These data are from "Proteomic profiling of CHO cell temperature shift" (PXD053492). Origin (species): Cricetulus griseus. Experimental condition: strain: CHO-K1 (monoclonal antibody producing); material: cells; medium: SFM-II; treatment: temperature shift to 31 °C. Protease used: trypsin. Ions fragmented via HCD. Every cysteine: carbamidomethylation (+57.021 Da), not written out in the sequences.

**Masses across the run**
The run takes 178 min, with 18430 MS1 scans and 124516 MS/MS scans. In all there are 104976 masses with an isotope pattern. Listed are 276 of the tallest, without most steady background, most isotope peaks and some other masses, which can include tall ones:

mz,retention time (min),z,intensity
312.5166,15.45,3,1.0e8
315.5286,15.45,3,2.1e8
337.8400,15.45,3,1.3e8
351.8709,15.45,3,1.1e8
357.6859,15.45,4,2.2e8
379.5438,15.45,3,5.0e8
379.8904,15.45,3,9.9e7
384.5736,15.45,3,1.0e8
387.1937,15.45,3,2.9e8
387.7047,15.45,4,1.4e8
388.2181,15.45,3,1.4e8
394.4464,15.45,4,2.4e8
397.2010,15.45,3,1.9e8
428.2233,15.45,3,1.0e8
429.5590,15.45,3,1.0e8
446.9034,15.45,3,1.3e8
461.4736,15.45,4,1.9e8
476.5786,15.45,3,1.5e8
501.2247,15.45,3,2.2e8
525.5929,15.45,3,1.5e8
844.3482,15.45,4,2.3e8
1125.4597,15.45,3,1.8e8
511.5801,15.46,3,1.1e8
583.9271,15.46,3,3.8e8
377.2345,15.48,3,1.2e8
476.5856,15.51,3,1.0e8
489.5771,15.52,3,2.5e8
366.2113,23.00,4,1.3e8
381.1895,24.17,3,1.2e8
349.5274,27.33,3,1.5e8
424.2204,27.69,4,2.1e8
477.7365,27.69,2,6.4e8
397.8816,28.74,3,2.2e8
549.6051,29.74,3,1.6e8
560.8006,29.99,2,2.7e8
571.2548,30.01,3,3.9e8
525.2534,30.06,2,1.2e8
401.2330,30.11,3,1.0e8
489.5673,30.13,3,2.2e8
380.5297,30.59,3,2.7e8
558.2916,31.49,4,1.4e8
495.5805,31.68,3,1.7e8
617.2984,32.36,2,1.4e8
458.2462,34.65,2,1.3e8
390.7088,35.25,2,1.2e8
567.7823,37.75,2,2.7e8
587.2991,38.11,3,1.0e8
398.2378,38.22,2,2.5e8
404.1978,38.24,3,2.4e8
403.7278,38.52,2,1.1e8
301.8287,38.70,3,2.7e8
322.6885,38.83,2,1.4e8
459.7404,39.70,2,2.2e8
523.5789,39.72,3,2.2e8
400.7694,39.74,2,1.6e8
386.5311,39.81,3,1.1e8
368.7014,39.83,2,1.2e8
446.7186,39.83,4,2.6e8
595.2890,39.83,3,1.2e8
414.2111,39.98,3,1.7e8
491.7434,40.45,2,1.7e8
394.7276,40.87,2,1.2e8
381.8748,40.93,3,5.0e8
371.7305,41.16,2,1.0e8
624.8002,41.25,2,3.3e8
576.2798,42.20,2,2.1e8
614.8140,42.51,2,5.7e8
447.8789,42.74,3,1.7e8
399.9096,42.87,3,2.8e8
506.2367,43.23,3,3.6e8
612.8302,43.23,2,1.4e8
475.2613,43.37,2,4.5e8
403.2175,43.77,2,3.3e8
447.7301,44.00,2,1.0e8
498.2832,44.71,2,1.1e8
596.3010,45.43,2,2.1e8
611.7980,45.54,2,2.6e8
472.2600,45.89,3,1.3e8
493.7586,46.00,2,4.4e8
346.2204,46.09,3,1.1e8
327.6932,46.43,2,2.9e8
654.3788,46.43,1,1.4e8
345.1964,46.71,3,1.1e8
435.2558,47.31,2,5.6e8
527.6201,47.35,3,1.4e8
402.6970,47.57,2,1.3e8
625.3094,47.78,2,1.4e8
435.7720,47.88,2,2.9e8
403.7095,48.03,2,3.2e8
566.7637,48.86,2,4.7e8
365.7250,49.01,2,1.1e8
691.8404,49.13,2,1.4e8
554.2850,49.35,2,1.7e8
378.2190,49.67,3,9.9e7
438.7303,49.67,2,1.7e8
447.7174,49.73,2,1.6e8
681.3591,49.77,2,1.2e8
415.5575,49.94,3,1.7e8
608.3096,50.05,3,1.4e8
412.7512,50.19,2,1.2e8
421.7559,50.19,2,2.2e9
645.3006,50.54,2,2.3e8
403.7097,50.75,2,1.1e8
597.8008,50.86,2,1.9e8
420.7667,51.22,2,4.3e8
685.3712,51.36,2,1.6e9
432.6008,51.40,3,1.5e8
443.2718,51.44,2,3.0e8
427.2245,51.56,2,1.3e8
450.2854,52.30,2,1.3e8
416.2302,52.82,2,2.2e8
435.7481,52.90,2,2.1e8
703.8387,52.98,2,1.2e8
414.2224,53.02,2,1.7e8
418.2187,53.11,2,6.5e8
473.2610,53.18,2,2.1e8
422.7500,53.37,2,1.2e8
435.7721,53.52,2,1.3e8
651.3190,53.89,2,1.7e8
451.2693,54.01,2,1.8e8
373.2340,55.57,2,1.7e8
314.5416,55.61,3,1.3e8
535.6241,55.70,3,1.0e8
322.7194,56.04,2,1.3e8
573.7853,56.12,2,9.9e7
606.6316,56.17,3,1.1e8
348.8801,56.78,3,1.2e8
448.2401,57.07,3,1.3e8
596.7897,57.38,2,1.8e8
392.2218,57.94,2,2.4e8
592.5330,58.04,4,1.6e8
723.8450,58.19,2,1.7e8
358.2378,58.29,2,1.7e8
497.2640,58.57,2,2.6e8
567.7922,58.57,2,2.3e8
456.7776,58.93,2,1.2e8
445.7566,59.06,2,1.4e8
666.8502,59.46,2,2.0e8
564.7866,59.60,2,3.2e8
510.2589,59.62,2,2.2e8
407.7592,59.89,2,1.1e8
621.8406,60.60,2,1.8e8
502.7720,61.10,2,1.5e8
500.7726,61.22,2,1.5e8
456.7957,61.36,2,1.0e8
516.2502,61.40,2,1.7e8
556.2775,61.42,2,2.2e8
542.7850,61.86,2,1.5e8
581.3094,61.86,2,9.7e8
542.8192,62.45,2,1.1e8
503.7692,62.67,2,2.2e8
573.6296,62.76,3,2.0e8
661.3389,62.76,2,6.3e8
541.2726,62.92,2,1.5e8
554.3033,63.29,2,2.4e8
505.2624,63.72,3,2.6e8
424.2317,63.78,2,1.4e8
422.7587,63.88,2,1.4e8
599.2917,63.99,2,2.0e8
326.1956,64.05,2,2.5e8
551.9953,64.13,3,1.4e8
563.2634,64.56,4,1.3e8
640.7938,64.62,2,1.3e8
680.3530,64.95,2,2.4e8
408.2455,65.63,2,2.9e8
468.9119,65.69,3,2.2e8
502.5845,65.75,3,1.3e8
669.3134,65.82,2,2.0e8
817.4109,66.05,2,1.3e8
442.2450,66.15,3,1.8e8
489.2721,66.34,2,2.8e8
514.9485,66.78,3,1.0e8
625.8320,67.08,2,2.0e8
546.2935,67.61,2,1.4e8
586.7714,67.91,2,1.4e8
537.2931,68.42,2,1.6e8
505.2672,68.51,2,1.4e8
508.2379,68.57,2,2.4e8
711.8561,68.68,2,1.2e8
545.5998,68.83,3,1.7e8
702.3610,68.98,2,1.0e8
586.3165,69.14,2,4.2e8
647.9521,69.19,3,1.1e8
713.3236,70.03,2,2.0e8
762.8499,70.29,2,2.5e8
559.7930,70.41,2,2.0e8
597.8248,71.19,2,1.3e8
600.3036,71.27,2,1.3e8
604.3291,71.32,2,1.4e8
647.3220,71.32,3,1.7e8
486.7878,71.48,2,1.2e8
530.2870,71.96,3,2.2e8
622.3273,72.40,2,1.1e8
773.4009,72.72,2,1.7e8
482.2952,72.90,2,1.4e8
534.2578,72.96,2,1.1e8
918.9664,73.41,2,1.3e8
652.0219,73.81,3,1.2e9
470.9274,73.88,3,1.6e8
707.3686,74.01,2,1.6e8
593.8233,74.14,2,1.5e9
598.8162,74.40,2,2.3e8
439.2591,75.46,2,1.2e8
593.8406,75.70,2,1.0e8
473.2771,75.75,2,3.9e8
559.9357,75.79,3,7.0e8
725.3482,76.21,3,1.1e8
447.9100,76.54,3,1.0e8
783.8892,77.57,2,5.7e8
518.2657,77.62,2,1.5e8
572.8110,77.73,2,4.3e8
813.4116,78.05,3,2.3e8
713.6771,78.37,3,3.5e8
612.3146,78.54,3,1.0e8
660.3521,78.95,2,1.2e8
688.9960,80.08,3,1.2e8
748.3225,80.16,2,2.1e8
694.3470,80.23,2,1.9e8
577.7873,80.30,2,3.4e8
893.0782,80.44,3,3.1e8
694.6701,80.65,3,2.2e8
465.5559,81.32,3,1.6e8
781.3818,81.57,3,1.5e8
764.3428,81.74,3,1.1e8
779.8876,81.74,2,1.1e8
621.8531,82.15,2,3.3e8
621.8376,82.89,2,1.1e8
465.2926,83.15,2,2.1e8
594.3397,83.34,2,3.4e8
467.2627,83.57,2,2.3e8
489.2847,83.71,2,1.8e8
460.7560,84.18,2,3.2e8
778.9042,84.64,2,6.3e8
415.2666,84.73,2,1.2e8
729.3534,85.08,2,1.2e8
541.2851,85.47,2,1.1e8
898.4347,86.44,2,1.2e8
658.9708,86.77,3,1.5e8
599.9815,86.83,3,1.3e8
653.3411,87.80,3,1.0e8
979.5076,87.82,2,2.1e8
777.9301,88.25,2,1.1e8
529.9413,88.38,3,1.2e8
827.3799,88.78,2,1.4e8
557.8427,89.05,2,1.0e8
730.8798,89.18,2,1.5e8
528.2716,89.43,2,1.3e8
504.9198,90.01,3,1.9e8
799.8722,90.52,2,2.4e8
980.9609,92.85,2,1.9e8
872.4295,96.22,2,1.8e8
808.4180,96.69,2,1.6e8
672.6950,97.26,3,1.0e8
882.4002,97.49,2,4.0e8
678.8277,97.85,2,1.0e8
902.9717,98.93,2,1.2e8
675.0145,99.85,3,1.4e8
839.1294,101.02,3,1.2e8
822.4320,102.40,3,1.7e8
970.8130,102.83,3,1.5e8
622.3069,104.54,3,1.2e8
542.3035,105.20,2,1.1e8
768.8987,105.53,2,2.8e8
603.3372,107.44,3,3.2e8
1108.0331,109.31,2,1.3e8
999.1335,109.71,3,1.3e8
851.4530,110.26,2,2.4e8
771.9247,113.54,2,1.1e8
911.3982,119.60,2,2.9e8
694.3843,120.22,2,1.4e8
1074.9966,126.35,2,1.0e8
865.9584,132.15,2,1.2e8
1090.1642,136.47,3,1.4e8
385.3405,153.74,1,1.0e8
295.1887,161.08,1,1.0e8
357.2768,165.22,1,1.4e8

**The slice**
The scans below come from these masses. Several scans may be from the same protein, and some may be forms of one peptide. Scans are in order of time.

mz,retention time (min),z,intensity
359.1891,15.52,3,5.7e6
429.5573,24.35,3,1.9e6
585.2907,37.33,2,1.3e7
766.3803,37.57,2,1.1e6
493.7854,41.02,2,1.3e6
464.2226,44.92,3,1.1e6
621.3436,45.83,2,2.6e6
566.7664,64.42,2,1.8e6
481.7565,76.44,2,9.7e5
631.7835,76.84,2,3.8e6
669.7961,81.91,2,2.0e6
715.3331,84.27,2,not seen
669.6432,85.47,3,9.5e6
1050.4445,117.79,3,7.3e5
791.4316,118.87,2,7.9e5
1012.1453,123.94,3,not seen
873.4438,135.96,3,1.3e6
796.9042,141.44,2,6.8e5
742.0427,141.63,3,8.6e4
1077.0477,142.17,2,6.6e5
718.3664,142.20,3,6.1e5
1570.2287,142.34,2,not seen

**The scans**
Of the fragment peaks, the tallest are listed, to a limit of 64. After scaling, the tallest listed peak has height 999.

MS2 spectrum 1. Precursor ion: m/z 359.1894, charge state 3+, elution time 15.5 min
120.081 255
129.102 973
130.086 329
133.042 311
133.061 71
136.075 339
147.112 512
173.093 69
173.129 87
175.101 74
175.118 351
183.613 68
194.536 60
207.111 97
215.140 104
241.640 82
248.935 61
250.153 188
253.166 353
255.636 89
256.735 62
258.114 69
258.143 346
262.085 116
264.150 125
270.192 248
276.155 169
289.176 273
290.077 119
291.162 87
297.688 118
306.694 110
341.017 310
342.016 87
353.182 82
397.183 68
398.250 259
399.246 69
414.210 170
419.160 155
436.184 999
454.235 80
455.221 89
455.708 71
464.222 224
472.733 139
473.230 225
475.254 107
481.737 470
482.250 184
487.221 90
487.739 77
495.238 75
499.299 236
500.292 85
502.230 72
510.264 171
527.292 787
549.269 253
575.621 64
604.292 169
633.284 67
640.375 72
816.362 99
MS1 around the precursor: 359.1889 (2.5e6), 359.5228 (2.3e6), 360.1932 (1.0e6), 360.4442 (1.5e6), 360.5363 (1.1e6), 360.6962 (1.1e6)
Matched peaks:
129.102 y1-H2O
130.086 y1-NH3
133.042 imm. C(cam)
147.112 y1
253.166 b2-NH3
255.636 b4-NH3^2
258.143 y2-H2O
264.150 b4^2
270.192 b2
276.155 y2
353.182 prec-H2O^3
398.250 b3
414.210 int(RQE)
419.160 y3-NH3
436.184 y3
472.733 y7-H2O^2
473.230 y7-NH3^2
481.737 y7^2
499.299 a4
510.264 b4-NH3
527.292 b4
549.269 y4
640.375 b5
Peptide: LRQELCEK (confidence 0.99)
Source protein: Pyridoxal phosphate homeostasis protein (PROSC, A0A8C2MKE9)

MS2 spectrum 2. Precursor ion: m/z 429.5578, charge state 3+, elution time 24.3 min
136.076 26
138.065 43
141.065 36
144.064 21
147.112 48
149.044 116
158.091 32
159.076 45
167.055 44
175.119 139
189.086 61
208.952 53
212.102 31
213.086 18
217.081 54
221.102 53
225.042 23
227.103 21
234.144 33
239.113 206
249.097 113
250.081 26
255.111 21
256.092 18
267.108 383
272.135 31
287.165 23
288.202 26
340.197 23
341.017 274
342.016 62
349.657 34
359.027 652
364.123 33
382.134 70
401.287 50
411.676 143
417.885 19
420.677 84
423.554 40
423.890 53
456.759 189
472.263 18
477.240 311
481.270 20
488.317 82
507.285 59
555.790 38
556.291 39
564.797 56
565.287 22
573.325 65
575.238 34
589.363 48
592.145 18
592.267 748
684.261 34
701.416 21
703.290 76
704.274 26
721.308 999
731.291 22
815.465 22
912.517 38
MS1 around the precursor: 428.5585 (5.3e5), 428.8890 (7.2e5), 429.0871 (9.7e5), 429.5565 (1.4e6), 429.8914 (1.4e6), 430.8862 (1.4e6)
Matched peaks:
141.065 b2-H2O
147.112 y1
159.076 b2
234.144 y2
256.092 b3-H2O
287.165 y5^2
423.554 prec-H2O^3
423.890 prec-H2O^3 M+1
456.759 y8^2
507.285 y9^2
555.790 y10-H2O^2
556.291 y5-NH3
564.797 y10^2
573.325 y5
701.416 y6
815.465 y7
912.517 y8
Peptide: GTDTPNKPEISK (confidence 0.90)
Source protein: C-Jun-amino-terminal kinase-interacting protein 4 (Spag9, A0A9J7G9G2)

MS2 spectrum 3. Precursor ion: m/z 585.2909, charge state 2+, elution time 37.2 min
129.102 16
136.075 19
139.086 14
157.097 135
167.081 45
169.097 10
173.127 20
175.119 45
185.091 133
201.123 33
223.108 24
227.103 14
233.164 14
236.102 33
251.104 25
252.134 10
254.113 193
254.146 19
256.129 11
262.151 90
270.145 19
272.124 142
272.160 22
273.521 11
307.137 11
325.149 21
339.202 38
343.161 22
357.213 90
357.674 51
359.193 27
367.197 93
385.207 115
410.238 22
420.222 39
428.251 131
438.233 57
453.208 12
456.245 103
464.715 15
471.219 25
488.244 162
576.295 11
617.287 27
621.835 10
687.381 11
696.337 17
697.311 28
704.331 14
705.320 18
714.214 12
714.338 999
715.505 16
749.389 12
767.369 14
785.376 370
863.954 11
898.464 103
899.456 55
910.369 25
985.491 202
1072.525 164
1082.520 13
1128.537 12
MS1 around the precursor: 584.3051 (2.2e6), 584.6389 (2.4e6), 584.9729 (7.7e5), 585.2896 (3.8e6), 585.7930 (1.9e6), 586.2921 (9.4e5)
Matched peaks:
157.097 a2
167.081 b2-H2O
169.097 int(AP)
173.127 int(SL-CO)
175.119 y1
185.091 b2
201.123 int(SL)
227.103 int(PE)
254.113 b3-H2O
262.151 y2
272.124 b3
272.160 int(SLA)
357.213 a4
357.674 y6^2
359.193 int(SSLA)
367.197 b4-H2O
385.207 b4
428.251 a5
438.233 b5-H2O
456.245 b5
471.219 y4-NH3
488.244 y4
617.287 y5
697.311 y6-NH3
714.338 y6
767.369 y7-H2O
785.376 y7
898.464 y8
985.491 y9
1072.525 y10
Peptide: PSSLAPEPESR (confidence 0.99)
Source protein: Adenylate kinase 2, mitochondrial (Ak2, A0A9J7FF76)

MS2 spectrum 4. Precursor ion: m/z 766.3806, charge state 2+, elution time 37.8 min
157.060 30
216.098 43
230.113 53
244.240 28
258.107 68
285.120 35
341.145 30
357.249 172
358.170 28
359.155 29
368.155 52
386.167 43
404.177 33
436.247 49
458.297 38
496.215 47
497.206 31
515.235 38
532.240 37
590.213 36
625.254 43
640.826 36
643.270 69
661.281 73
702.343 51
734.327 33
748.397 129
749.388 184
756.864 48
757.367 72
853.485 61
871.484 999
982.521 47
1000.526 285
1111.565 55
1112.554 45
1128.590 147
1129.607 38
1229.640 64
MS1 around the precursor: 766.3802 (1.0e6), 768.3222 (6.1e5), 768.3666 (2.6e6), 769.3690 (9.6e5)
Matched peaks:
216.098 b3
230.113 int(TQ)
258.107 int(QE)
285.120 b4-H2O
341.145 int(TQE-H2O)
357.249 y3
359.155 int(TQE)
386.167 b5-H2O
404.177 b5
436.247 y8^2
458.297 y4
532.240 b6
643.270 b7-H2O
661.281 b7
853.485 y8-H2O
871.484 y8
982.521 y9-H2O
1000.526 y9
1111.565 y10-NH3
1128.590 y10
1229.640 y11
Peptide: AGSSTQEPSTQTPLK (confidence 0.99)
Source protein: C-Jun-amino-terminal kinase-interacting protein 4 (Spag9, A0A9J7G9G2)

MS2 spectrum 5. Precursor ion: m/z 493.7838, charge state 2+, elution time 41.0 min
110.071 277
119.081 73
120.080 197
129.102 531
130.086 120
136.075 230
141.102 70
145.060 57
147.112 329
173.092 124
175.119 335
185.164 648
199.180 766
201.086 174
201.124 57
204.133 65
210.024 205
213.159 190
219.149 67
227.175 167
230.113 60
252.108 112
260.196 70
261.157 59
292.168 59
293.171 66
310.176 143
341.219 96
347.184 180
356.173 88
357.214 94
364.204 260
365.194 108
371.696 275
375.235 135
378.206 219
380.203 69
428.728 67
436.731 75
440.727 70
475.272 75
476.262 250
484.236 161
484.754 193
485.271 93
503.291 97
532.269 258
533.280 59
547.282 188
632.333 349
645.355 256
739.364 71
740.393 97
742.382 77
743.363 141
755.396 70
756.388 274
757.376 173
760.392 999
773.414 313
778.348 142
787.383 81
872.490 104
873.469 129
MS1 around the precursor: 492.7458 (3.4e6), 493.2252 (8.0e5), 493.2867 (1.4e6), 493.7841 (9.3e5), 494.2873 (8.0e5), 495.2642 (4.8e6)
Matched peaks:
175.119 y1
199.180 a2
227.175 b2
371.696 y6-H2O^2
375.235 y3
428.728 y7-NH3^2
485.271 prec-NH3^2
503.291 y4
632.333 y5
742.382 y6-H2O
743.363 y6-NH3
760.392 y6
873.469 y7
Peptide: LIQEQSLR (confidence 0.99)
Source protein: Transmembrane channel-like protein (Tmc6, A0A9J7H213)

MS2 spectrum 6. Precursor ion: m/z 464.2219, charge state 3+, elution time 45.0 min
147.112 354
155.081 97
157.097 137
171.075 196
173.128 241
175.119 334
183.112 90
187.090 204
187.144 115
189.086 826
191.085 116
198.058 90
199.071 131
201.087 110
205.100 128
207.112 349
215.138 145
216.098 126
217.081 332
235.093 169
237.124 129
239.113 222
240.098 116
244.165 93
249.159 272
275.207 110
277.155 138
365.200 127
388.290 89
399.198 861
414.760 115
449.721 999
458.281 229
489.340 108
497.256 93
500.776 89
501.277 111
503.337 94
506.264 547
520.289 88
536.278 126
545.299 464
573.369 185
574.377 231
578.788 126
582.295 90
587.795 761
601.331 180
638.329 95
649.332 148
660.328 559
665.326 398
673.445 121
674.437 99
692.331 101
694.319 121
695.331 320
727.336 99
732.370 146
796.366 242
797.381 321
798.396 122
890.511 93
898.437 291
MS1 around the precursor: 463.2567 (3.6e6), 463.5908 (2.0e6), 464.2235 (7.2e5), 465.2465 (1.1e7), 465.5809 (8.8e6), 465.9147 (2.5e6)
Matched peaks:
175.119 y1
187.144 int(LT-CO)
189.086 a2
199.071 b2-H2O
215.138 int(LT)
217.081 b2
239.113 int(TH)
249.159 int(YL-CO)
277.155 int(YL)
399.198 y7^2
449.721 y8^2
497.256 y9-H2O^2
506.264 y9^2
545.299 y5
578.788 y10-H2O^2
587.795 y10^2
660.328 y6
797.381 y7
898.437 y8
Peptide: DTYLTHDSPSVR (confidence 0.99)
Source protein: U1 small nuclear ribonucleoprotein C (Snrpc, A0A8C2LUF4)

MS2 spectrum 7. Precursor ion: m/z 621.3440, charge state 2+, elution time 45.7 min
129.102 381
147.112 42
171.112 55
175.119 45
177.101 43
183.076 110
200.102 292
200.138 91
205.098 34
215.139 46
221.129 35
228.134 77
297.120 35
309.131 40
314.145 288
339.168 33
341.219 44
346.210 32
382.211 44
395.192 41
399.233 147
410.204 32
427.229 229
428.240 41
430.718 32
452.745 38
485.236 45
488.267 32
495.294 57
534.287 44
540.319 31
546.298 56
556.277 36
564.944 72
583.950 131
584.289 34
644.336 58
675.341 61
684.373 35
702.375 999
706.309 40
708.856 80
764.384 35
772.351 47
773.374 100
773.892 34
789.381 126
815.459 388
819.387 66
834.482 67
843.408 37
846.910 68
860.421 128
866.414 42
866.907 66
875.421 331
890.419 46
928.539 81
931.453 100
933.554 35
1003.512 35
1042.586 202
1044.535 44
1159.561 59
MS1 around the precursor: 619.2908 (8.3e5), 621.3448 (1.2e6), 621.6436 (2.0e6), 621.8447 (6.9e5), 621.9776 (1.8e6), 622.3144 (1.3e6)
Matched peaks:
175.119 y1
297.120 b3-NH3
314.145 b3
399.233 y6-H2O^2
410.204 b4-NH3
427.229 b4
534.287 b9^2
556.277 b5
815.459 y6
928.539 y7
Peptide: NQALELERLR (confidence 0.60); else another sequence or form (confidence 0.40)
Source protein: Synemin isoform X2 (Synm, A0A061IFD4), if the peptide is right

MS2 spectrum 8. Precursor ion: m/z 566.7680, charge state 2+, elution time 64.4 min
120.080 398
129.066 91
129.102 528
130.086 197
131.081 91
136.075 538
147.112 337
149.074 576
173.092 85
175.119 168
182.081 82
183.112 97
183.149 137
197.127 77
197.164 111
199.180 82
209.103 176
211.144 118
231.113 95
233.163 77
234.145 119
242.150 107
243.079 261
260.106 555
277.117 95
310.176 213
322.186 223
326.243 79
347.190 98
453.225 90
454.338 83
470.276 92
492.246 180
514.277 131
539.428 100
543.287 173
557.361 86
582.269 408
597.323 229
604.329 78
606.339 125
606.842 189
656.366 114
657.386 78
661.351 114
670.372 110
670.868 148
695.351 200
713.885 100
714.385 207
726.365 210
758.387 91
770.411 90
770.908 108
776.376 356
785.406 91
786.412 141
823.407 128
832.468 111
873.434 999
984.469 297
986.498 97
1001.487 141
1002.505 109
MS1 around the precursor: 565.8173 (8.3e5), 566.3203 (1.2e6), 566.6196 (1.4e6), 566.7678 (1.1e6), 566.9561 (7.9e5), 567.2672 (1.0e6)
Matched peaks:
120.080 imm. F
129.102 y1-H2O
130.086 y1-NH3
136.075 imm. Y
147.112 y1
243.079 b2-NH3
260.106 b2
310.176 y2
492.246 y8-H2O^2
597.323 y5
726.365 y6
873.434 y7
984.469 y8-NH3
1001.487 y8
Peptide: MQFESSLYK (confidence 0.99)
Source protein: Interleukin-18 (Il18, G3H2H9)

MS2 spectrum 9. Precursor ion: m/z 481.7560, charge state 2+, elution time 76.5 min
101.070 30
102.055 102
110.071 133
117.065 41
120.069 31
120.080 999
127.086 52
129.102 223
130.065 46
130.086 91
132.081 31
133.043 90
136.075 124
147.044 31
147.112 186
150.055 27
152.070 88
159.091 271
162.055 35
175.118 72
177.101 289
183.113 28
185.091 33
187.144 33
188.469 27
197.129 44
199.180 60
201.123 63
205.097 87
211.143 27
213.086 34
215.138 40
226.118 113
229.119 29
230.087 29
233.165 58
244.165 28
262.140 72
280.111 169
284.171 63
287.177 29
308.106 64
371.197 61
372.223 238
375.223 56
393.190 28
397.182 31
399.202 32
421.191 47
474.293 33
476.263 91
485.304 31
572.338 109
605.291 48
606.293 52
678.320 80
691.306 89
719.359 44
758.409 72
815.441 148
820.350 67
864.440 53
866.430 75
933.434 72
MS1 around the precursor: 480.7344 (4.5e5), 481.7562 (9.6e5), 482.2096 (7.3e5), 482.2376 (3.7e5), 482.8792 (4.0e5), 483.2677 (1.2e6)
Matched peaks:
101.070 imm. Q
120.080 imm. F
129.102 y1-H2O
130.086 y1-NH3
147.112 y1
159.091 imm. W
177.101 a2
183.113 int(SL-H2O)
201.123 int(SL)
205.097 b2
211.143 int(LP)
226.118 int(PQ)
371.197 y6-NH3^2
372.223 y3
485.304 y4
572.338 y5
758.409 y6
815.441 y7
Peptide: FGWSLPQK (confidence 0.99)
Source protein: C-Jun-amino-terminal kinase-interacting protein 4 (Spag9, A0A9J7G9G2)

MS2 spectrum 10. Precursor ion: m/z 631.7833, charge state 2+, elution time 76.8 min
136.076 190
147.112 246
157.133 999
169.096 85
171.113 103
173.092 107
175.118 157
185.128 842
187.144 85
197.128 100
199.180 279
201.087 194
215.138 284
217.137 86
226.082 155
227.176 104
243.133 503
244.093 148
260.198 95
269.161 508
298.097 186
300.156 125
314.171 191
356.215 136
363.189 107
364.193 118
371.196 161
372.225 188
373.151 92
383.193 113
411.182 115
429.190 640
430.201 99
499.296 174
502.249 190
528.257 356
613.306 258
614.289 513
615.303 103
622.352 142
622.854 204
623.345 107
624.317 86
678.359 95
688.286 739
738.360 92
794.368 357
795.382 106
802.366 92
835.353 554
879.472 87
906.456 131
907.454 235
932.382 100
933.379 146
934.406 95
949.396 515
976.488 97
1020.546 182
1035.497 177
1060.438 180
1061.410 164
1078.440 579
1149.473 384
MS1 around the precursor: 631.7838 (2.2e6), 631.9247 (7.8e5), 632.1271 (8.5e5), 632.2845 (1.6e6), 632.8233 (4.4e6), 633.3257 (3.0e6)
Matched peaks:
157.133 a2
173.092 int(AE-CO)
185.128 b2
201.087 int(AE)
226.082 int(EN-H2O)
244.093 int(EN)
269.161 y2
298.097 int(CH)
314.171 b3
411.182 b4-NH3
429.190 y3
528.257 y4
688.286 y5
835.353 y6
949.396 y7
1060.438 y8-H2O
1061.410 y8-NH3
1078.440 y8
1149.473 y9
Peptide: LAENFCVCHL (confidence 0.99)
Source protein: Adenylate kinase 2, mitochondrial (Ak2, A0A9J7FF76)

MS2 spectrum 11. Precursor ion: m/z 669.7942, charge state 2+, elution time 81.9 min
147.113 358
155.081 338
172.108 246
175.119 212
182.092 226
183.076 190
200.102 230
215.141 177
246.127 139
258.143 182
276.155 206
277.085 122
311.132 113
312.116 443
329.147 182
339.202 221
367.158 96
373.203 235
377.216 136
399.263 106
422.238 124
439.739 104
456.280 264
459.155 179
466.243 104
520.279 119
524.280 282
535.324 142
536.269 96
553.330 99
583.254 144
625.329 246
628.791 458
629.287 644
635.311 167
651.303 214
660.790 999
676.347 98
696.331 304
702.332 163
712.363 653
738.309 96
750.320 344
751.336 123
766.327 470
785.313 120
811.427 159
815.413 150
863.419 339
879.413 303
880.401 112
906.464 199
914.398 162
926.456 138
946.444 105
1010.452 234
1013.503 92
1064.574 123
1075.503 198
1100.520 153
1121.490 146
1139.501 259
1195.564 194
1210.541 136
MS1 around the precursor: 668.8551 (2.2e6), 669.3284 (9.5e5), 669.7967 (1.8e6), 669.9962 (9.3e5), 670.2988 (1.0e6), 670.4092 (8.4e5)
Matched peaks:
147.113 y1
172.108 a2
182.092 b2-H2O
183.076 b2-NH3
200.102 b2
258.143 y2-H2O
276.155 y2
311.132 b3-H2O
312.116 b3-NH3
329.147 b3
536.269 y4
651.303 y5
660.790 prec-H2O^2
702.332 y6-CH4SO
766.327 y6
785.313 b7-H2O
815.413 y7-CH4SO
879.413 y7
1010.452 y8
1075.503 y9-CH4SO
1121.490 y9-H2O
1139.501 y9
1210.541 y10
Peptide: QAEMLDDLM(ox)EK (confidence 0.80); else QAEM(ox)LDDLMEK (confidence 0.15)
Same sequence; the site is what is uncertain.
Source protein: Adenylate kinase 2, mitochondrial (Ak2, A0A9J7FF76)

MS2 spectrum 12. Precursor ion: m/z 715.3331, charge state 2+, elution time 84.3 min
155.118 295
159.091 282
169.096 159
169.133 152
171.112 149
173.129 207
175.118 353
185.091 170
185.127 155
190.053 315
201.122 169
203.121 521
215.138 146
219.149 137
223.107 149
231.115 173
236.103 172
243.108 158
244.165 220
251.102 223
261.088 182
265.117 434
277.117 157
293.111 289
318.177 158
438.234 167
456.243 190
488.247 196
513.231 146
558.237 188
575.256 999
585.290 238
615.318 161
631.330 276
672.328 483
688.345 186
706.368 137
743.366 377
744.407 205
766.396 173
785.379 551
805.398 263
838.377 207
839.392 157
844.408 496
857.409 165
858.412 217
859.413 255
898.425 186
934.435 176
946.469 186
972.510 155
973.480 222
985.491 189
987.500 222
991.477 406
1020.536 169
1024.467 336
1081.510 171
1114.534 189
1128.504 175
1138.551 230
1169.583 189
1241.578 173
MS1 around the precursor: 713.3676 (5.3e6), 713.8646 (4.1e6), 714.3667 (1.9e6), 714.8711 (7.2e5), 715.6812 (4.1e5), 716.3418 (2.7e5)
Relative to scan 3, the neutral mass is about 260.08 Da heavier. Recurring here: that scan's y1, y4, y7 and y9.
Matched peaks:
175.118 y1
190.053 b1
261.088 b2
488.247 y4
585.290 y11^2
785.379 y7
985.491 y9
1169.583 y11
Peptide: (ac)-M(ox)APSSLAPEPESR (confidence 0.90)
Source protein: Adenylate kinase 2, mitochondrial (Ak2, A0A9J7FF76)

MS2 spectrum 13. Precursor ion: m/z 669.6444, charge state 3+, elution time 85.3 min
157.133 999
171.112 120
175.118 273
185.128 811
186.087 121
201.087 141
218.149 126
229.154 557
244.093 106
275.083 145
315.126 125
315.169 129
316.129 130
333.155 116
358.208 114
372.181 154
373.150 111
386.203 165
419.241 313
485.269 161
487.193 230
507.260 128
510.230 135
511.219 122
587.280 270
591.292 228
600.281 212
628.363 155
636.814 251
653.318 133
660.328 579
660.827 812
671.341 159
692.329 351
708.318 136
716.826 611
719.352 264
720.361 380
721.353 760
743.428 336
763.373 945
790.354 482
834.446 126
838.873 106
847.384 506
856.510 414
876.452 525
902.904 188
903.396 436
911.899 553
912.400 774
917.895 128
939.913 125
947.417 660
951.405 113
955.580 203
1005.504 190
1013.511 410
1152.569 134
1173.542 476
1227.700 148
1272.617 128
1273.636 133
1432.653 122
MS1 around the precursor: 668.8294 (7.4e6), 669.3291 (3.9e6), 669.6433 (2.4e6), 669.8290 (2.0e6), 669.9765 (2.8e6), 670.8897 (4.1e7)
Compared with scan 10, this peptide measures about 744.36 Da heavier. Recurring here: that scan's b2. Moved by the same mass: that scan's y2 to 1013.511 (y9 here), y3 to 1173.542 (y10 here), y4 to 1272.617 (y11 here), y5 to 1432.653 (y12 here).
Matched peaks:
157.133 a2
175.118 y1
185.128 b2
201.087 int(AE)
244.093 int(EN)
315.126 int(AEN)
419.241 y3
507.260 y9^2
587.280 y10^2
591.292 y5
636.814 y11^2
692.329 y6
708.318 y12-NH3^2
716.826 y12^2
763.373 y7
790.354 y13^2
838.873 y14-NH3^2
847.384 y14^2
876.452 y8
902.904 y15-H2O^2
903.396 y15-NH3^2
911.899 y15^2
912.400 y15^2 M+1
947.417 y16^2
1013.511 y9
1173.542 y10
1272.617 y11
1432.653 y12
Peptide: LAENFCVCHLATGDMLR (confidence 0.99)
Source protein: Adenylate kinase 2, mitochondrial (Ak2, A0A9J7FF76)

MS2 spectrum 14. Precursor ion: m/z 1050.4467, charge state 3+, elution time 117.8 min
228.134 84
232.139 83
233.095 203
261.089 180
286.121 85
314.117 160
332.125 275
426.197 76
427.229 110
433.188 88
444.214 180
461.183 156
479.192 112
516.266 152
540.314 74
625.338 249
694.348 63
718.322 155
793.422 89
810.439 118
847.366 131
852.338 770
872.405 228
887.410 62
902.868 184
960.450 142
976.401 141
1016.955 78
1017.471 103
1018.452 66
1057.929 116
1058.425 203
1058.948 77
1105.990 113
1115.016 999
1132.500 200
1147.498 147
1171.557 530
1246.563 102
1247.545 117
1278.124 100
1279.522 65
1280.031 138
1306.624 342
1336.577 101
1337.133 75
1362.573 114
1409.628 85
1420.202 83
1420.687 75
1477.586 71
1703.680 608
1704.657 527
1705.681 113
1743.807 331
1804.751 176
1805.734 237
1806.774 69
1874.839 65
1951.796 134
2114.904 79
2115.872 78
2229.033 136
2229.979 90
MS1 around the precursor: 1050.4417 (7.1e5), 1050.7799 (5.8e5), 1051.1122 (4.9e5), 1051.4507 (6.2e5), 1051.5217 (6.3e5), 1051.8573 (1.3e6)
Matched peaks:
232.139 y2
233.095 a2
261.089 b2
314.117 b3-H2O
332.125 b3
461.183 b4-H2O
479.192 b4
516.266 y4
718.322 y6
847.366 y7
852.338 y15^2
902.868 y16^2
960.450 y8
976.401 y17^2
1017.471 b9-H2O
1018.452 b9-NH3
1057.929 y18^2
1058.425 y18^2 M+1
1132.500 y10
1247.545 y11
1279.522 y22^2
1280.031 y22^2 M+1
1362.573 y12
1409.628 y24^2
1477.586 y13
1703.680 y15
1804.751 y16
1951.796 y17
Peptide: EMAFIDNTLYFTPEDDDGDLESDHFGR (confidence 0.99)
Source protein: Interleukin-18 (Il18, G3H2H9)

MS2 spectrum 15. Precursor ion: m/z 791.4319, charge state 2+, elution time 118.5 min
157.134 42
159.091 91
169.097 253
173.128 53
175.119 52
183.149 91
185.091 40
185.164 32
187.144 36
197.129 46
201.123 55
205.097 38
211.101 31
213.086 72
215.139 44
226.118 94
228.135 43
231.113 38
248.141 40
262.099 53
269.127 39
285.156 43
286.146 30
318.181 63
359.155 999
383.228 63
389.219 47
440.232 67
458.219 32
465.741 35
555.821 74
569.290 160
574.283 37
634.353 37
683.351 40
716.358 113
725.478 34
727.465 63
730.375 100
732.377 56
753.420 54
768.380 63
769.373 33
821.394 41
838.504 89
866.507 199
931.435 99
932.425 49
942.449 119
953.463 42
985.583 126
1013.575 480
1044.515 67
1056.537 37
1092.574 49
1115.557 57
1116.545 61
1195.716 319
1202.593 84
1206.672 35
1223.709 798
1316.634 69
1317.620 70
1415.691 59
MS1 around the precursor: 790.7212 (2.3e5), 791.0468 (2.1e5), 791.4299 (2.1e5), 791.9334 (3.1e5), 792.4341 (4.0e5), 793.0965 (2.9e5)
Matched peaks:
169.097 int(PA)
173.128 int(IS-CO)
201.123 int(IS)
226.118 int(PAG)
262.099 y3
269.127 b2-NH3
286.146 b2
318.181 int(GIF)
359.155 y4
555.821 b10^2
569.290 y6
716.358 y7
753.420 b7
866.507 b8
985.583 a9
1013.575 b9
1195.716 a11
1206.672 b11-NH3
1223.709 b11
Peptide: ERPISLGIFPLPAGD (confidence 0.99)
Source protein: C-Jun-amino-terminal kinase-interacting protein 4 (Spag9, A0A9J7G9G2)

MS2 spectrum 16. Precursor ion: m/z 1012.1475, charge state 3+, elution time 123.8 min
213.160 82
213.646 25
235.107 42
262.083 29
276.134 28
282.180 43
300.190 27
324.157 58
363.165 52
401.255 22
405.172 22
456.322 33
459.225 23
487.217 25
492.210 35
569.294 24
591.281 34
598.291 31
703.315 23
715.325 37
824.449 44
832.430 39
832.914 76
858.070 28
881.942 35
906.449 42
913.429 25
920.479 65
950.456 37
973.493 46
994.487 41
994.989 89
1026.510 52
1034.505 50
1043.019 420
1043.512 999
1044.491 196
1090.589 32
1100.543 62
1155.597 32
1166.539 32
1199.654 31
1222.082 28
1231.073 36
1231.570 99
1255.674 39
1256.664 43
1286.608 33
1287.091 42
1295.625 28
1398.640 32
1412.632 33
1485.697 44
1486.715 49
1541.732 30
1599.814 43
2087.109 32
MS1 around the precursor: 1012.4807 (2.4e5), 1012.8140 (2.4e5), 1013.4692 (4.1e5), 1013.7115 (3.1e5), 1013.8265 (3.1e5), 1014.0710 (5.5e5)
Matched peaks:
213.160 b2
282.180 b3-H2O
300.190 b3
324.157 int(PPE)
363.165 int(SFQ)
487.217 int(PPEY)
492.210 int(SFQE)
569.294 y9-NH3^2
598.291 y4
715.325 int(PPEYID)
994.487 y16^2
994.989 y16^2 M+1
1026.510 y8
1034.505 y17-NH3^2
1043.019 y17^2
1100.543 y18^2
1255.674 y10
1485.697 y12
Peptide: VISFQEMDPPEYIDDTKSDIIFFER (confidence 0.90)
Source protein: Interleukin-18 (Il18, G3H2H9)

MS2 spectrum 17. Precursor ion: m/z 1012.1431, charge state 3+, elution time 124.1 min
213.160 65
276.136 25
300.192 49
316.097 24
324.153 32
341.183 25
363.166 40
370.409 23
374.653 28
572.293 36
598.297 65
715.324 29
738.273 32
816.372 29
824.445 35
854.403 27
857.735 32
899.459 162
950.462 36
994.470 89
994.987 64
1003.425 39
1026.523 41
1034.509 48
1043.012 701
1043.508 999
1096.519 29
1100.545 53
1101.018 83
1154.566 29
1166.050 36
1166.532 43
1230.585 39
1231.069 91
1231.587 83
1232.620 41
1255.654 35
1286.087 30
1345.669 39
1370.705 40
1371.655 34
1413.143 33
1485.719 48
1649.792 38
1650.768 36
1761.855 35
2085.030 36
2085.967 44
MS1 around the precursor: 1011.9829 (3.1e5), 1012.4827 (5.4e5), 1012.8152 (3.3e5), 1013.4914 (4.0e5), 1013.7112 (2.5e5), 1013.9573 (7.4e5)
Same precursor as scan 16 and at about the same time. Shared peaks include that scan's b3, y4, y8, y10, y12, y16^2, y17^2 and y18^2.
Matched peaks:
213.160 b2
300.192 b3
363.166 int(SFQ)
598.297 y4
994.470 y16^2
1026.523 y8
1034.509 y17-NH3^2
1043.012 y17^2
1043.508 y17^2 M+1
1100.545 y18^2
1166.050 y19^2
1230.585 y20^2
1255.654 y10
1286.087 y21-NH3^2
1370.705 y11
1485.719 y12
1761.855 y14
2085.030 y17
Peptide: VISFQEMDPPEYIDDTKSDIIFFER (confidence 0.99)
Source protein: Interleukin-18 (Il18, G3H2H9)

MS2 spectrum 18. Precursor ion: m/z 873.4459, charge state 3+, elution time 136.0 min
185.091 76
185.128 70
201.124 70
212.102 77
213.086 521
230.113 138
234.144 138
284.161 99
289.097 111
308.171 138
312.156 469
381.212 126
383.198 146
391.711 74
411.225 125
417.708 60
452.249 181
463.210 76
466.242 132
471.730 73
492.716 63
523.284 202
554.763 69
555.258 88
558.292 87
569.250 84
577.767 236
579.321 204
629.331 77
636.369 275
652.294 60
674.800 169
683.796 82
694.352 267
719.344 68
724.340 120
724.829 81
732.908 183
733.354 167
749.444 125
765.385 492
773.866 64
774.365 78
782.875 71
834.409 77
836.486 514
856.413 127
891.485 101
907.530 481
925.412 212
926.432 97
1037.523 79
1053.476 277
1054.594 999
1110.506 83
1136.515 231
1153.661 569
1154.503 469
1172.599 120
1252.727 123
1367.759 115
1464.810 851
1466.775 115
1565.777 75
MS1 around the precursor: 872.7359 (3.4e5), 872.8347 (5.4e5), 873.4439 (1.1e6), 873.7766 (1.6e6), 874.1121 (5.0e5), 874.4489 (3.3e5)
Matched peaks:
185.091 int(PD-CO)
185.128 int(AI)
201.124 int(SI)
212.102 int(QT-H2O)
213.086 int(PD)
230.113 int(QT)
234.144 y2
289.097 int(CQ)
308.171 b3
312.156 int(PDV)
381.212 y3
383.198 b8^2
411.225 int(PDVV)
452.249 y4
463.210 b9^2
466.242 b5
523.284 y5
558.292 int(PDVVF)
569.250 b11-NH3^2
577.767 b11^2
579.321 b6
629.331 int(PDVVFA)
636.369 y6
674.800 b13-H2O^2
683.796 b13^2
694.352 b7
724.340 b14-H2O^2
724.829 b14-NH3^2
732.908 y14^2
749.444 y7
765.385 b8
773.866 b15-H2O^2
774.365 b15-NH3^2
782.875 b15^2
836.486 y8
856.413 b16^2
907.530 y9
925.412 b9
926.432 b18-H2O^2
1053.476 b10
1054.594 y10
1136.515 b11-H2O
1153.661 y11
1154.503 b11
1252.727 y12
1367.759 y13
1464.810 y14
Peptide: GIHSAIDACQTPDVVFASILAAFSK (confidence 0.99)
Source protein: Adenylate kinase 2, mitochondrial (Ak2, A0A9J7FF76)

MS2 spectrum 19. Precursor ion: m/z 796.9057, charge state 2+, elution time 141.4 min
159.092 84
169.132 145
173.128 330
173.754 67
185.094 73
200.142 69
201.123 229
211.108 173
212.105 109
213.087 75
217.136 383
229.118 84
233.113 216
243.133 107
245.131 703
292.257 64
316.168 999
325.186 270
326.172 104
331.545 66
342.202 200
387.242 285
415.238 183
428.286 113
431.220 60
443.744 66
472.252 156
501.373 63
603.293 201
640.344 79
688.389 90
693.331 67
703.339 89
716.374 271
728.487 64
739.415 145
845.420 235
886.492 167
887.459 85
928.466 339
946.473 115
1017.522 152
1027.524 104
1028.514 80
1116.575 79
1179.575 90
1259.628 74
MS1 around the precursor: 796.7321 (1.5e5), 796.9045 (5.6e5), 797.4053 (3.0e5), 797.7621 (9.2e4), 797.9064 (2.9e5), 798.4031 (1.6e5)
Matched peaks:
217.136 a2
233.113 y2
245.131 b2
316.168 b3
325.186 int(PNL)
387.242 a4
415.238 b4
472.252 int(PNLF)
603.293 int(PNLFM)
716.374 int(PNLFML)
739.415 b7
886.492 b8
1017.522 b9
Peptide: LMAVPNLFMLETVD (confidence 0.99)
Source protein: Pyridoxal phosphate homeostasis protein (PROSC, A0A8C2MKE9)

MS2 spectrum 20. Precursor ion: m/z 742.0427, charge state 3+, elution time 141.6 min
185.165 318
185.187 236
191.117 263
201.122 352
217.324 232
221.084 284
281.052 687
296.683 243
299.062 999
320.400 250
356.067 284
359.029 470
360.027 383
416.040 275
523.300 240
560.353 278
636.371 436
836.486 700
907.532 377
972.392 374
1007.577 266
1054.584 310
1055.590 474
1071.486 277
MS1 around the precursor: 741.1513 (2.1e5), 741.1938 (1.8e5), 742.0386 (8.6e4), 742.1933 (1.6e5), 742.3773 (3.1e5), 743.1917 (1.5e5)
Relative to scan 18, this peptide measures about 394.21 Da lighter. Recurring here: that scan's y6, y8, y9 and y10.
Matched peaks:
636.371 y6
836.486 y8
907.532 y9
972.392 b9
1054.584 y10
1071.486 b10
Peptide: AIDACQTPDVVFASILAAFSK (confidence 0.90)
Source protein: Adenylate kinase 2, mitochondrial (Ak2, A0A9J7FF76)

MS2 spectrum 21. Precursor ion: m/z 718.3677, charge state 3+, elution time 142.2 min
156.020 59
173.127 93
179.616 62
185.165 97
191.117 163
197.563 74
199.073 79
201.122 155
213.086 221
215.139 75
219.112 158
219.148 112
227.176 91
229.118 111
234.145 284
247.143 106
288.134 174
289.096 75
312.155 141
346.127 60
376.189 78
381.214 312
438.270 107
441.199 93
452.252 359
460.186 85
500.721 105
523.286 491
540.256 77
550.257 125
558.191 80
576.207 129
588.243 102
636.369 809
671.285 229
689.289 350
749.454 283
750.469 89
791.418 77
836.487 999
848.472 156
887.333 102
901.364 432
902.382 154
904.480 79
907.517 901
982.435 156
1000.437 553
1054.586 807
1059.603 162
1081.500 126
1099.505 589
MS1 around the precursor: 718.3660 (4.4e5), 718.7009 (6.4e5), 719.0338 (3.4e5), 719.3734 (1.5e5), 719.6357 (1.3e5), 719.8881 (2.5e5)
Compared with scan 20, this peptide measures about 71.02 Da lighter. Shared peaks include scan 20's y6, y8, y9 and y10. Moved by the same mass: that scan's b9 to 901.364 (b8 here).
Matched peaks:
191.117 int(FA-CO)
201.122 a2
213.086 int(PD)
219.112 int(FA)
219.148 int(VF-CO)
227.176 int(IL)
229.118 b2
234.145 y2
247.143 int(VF)
289.096 int(CQ)
312.155 int(PDV)
381.214 y3
452.252 y4
460.186 b4
523.286 y5
588.243 b5
636.369 y6
671.285 b6-H2O
689.289 b6
749.454 y7
836.487 y8
901.364 b8
907.517 y9
982.435 b9-H2O
1000.437 b9
1054.586 y10
1081.500 b10-H2O
1099.505 b10
Peptide: IDACQTPDVVFASILAAFSK (confidence 0.99)
Source protein: Adenylate kinase 2, mitochondrial (Ak2, A0A9J7FF76)

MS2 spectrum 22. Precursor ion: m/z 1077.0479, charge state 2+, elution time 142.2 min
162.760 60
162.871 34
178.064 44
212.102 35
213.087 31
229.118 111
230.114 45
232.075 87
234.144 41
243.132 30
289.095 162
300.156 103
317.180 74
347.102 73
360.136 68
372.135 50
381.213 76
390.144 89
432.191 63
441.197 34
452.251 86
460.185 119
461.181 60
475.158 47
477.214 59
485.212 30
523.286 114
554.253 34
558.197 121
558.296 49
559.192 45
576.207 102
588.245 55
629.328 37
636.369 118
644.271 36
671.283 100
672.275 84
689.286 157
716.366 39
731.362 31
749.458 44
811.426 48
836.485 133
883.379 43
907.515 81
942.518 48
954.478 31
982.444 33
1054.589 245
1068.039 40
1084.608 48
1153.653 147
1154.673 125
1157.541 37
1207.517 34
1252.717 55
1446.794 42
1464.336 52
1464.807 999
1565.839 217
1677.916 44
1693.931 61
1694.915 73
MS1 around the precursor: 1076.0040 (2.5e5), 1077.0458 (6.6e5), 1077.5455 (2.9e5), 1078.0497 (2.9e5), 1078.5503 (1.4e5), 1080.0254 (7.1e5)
The same neutral mass as scan 21, at another charge and at about the same time. The peaks in common include scan 21's y3, y4, y5, y6, y7, y8, y9 and y10.
Matched peaks:
212.102 int(QT-H2O)
213.087 int(PD)
229.118 b2
230.114 int(QT)
232.075 int(AC)
234.144 y2
289.095 int(CQ)
300.156 b3
347.102 int(DAC)
372.135 int(CQT-H2O)
381.213 y3
390.144 int(CQT)
432.191 a4
452.251 y4
460.185 b4
461.181 int(ACQT)
475.158 int(DACQ)
523.286 y5
588.245 b5
629.328 int(PDVVFA)
636.369 y6
671.283 b6-H2O
672.275 b6-NH3
689.286 b6
749.458 y7
836.485 y8
883.379 b8-H2O
907.515 y9
954.478 y18-NH3^2
982.444 b9-H2O
1054.589 y10
1068.039 prec-H2O^2
1153.653 y11
1252.717 y12
1446.794 y14-H2O
1464.807 y14
1565.839 y15
1693.931 y16
Peptide: IDACQTPDVVFASILAAFSK (confidence 0.99)
Source protein: Adenylate kinase 2, mitochondrial (Ak2, A0A9J7FF76)

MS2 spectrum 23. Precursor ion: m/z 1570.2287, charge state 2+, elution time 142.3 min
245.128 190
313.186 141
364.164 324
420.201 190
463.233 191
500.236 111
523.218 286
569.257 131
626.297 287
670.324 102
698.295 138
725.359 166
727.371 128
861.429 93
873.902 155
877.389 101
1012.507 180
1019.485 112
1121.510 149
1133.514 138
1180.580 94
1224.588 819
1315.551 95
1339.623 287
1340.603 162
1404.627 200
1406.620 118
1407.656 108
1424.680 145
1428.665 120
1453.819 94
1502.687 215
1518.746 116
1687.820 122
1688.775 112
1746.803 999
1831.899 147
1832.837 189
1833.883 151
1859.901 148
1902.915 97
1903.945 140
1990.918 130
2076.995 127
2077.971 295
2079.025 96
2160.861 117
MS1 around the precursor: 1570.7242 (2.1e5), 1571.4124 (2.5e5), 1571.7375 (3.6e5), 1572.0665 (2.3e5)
Matched peaks:
420.201 y4
1133.514 y11
1224.588 y25^2
1404.627 y14
1687.820 y17
1831.899 y19
1902.915 y20
2076.995 y22
Peptide: NTESLFEELSSAGSGLIGDVDEGADLLGMGR (confidence 0.90)
Source protein: C-Jun-amino-terminal kinase-interacting protein 4 (Spag9, A0A9J7G9G2)

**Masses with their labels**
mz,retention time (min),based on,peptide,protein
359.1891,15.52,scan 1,LRQELCEK,PROSC
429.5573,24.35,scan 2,GTDTPNKPEISK,Spag9
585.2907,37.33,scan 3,PSSLAPEPESR,Ak2
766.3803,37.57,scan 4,AGSSTQEPSTQTPLK,Spag9
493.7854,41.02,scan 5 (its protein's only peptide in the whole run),LIQEQSLR,Tmc6 (rests on one peptide)
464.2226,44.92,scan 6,DTYLTHDSPSVR,Snrpc
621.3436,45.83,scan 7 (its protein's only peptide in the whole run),NQALELERLR (uncertain),"Synm, if the peptide is right (rests on one peptide)"
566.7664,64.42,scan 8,MQFESSLYK,Il18
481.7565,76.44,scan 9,FGWSLPQK,Spag9
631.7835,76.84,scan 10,LAENFCVCHL,Ak2
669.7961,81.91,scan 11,QAEMLDDLM(ox)EK (site uncertain),Ak2
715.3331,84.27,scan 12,(ac)-M(ox)APSSLAPEPESR,Ak2
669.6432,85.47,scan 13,LAENFCVCHLATGDMLR,Ak2
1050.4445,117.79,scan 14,EMAFIDNTLYFTPEDDDGDLESDHFGR,Il18
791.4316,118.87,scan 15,ERPISLGIFPLPAGD,Spag9
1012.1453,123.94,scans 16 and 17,VISFQEMDPPEYIDDTKSDIIFFER,Il18
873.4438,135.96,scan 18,GIHSAIDACQTPDVVFASILAAFSK,Ak2
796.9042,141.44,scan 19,LMAVPNLFMLETVD,PROSC
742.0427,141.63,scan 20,AIDACQTPDVVFASILAAFSK,Ak2
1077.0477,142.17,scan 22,IDACQTPDVVFASILAAFSK,Ak2
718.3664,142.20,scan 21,IDACQTPDVVFASILAAFSK,Ak2
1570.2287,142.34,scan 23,NTESLFEELSSAGSGLIGDVDEGADLLGMGR,Spag9

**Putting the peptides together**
- Scans 1 and 19: 2 peptides of Pyridoxal phosphate homeostasis protein (PROSC, A0A8C2MKE9). These scans cover residues 136-149 and 235-242 of its 306 residues.
- Scans 2, 4, 9, 15 and 23: 5 peptides of C-Jun-amino-terminal kinase-interacting protein 4 (Spag9, A0A9J7G9G2). These scans cover residues 199-213, 304-315, 378-408, 646-653 and 1266-1280 of its 1334 residues.
- Scans 3, 10, 11, 12, 13, 18, 20, 21 and 22: 8 peptides of Adenylate kinase 2, mitochondrial (Ak2, A0A9J7FF76). These scans cover residues 1-13, 35-51, 107-117 and 205-229 of its 239 residues.
- Scans 8, 14, 16 and 17: 3 peptides of Interleukin-18 (Il18, G3H2H9). These scans cover residues 16-42, 118-142 and 150-158 of its 196 residues.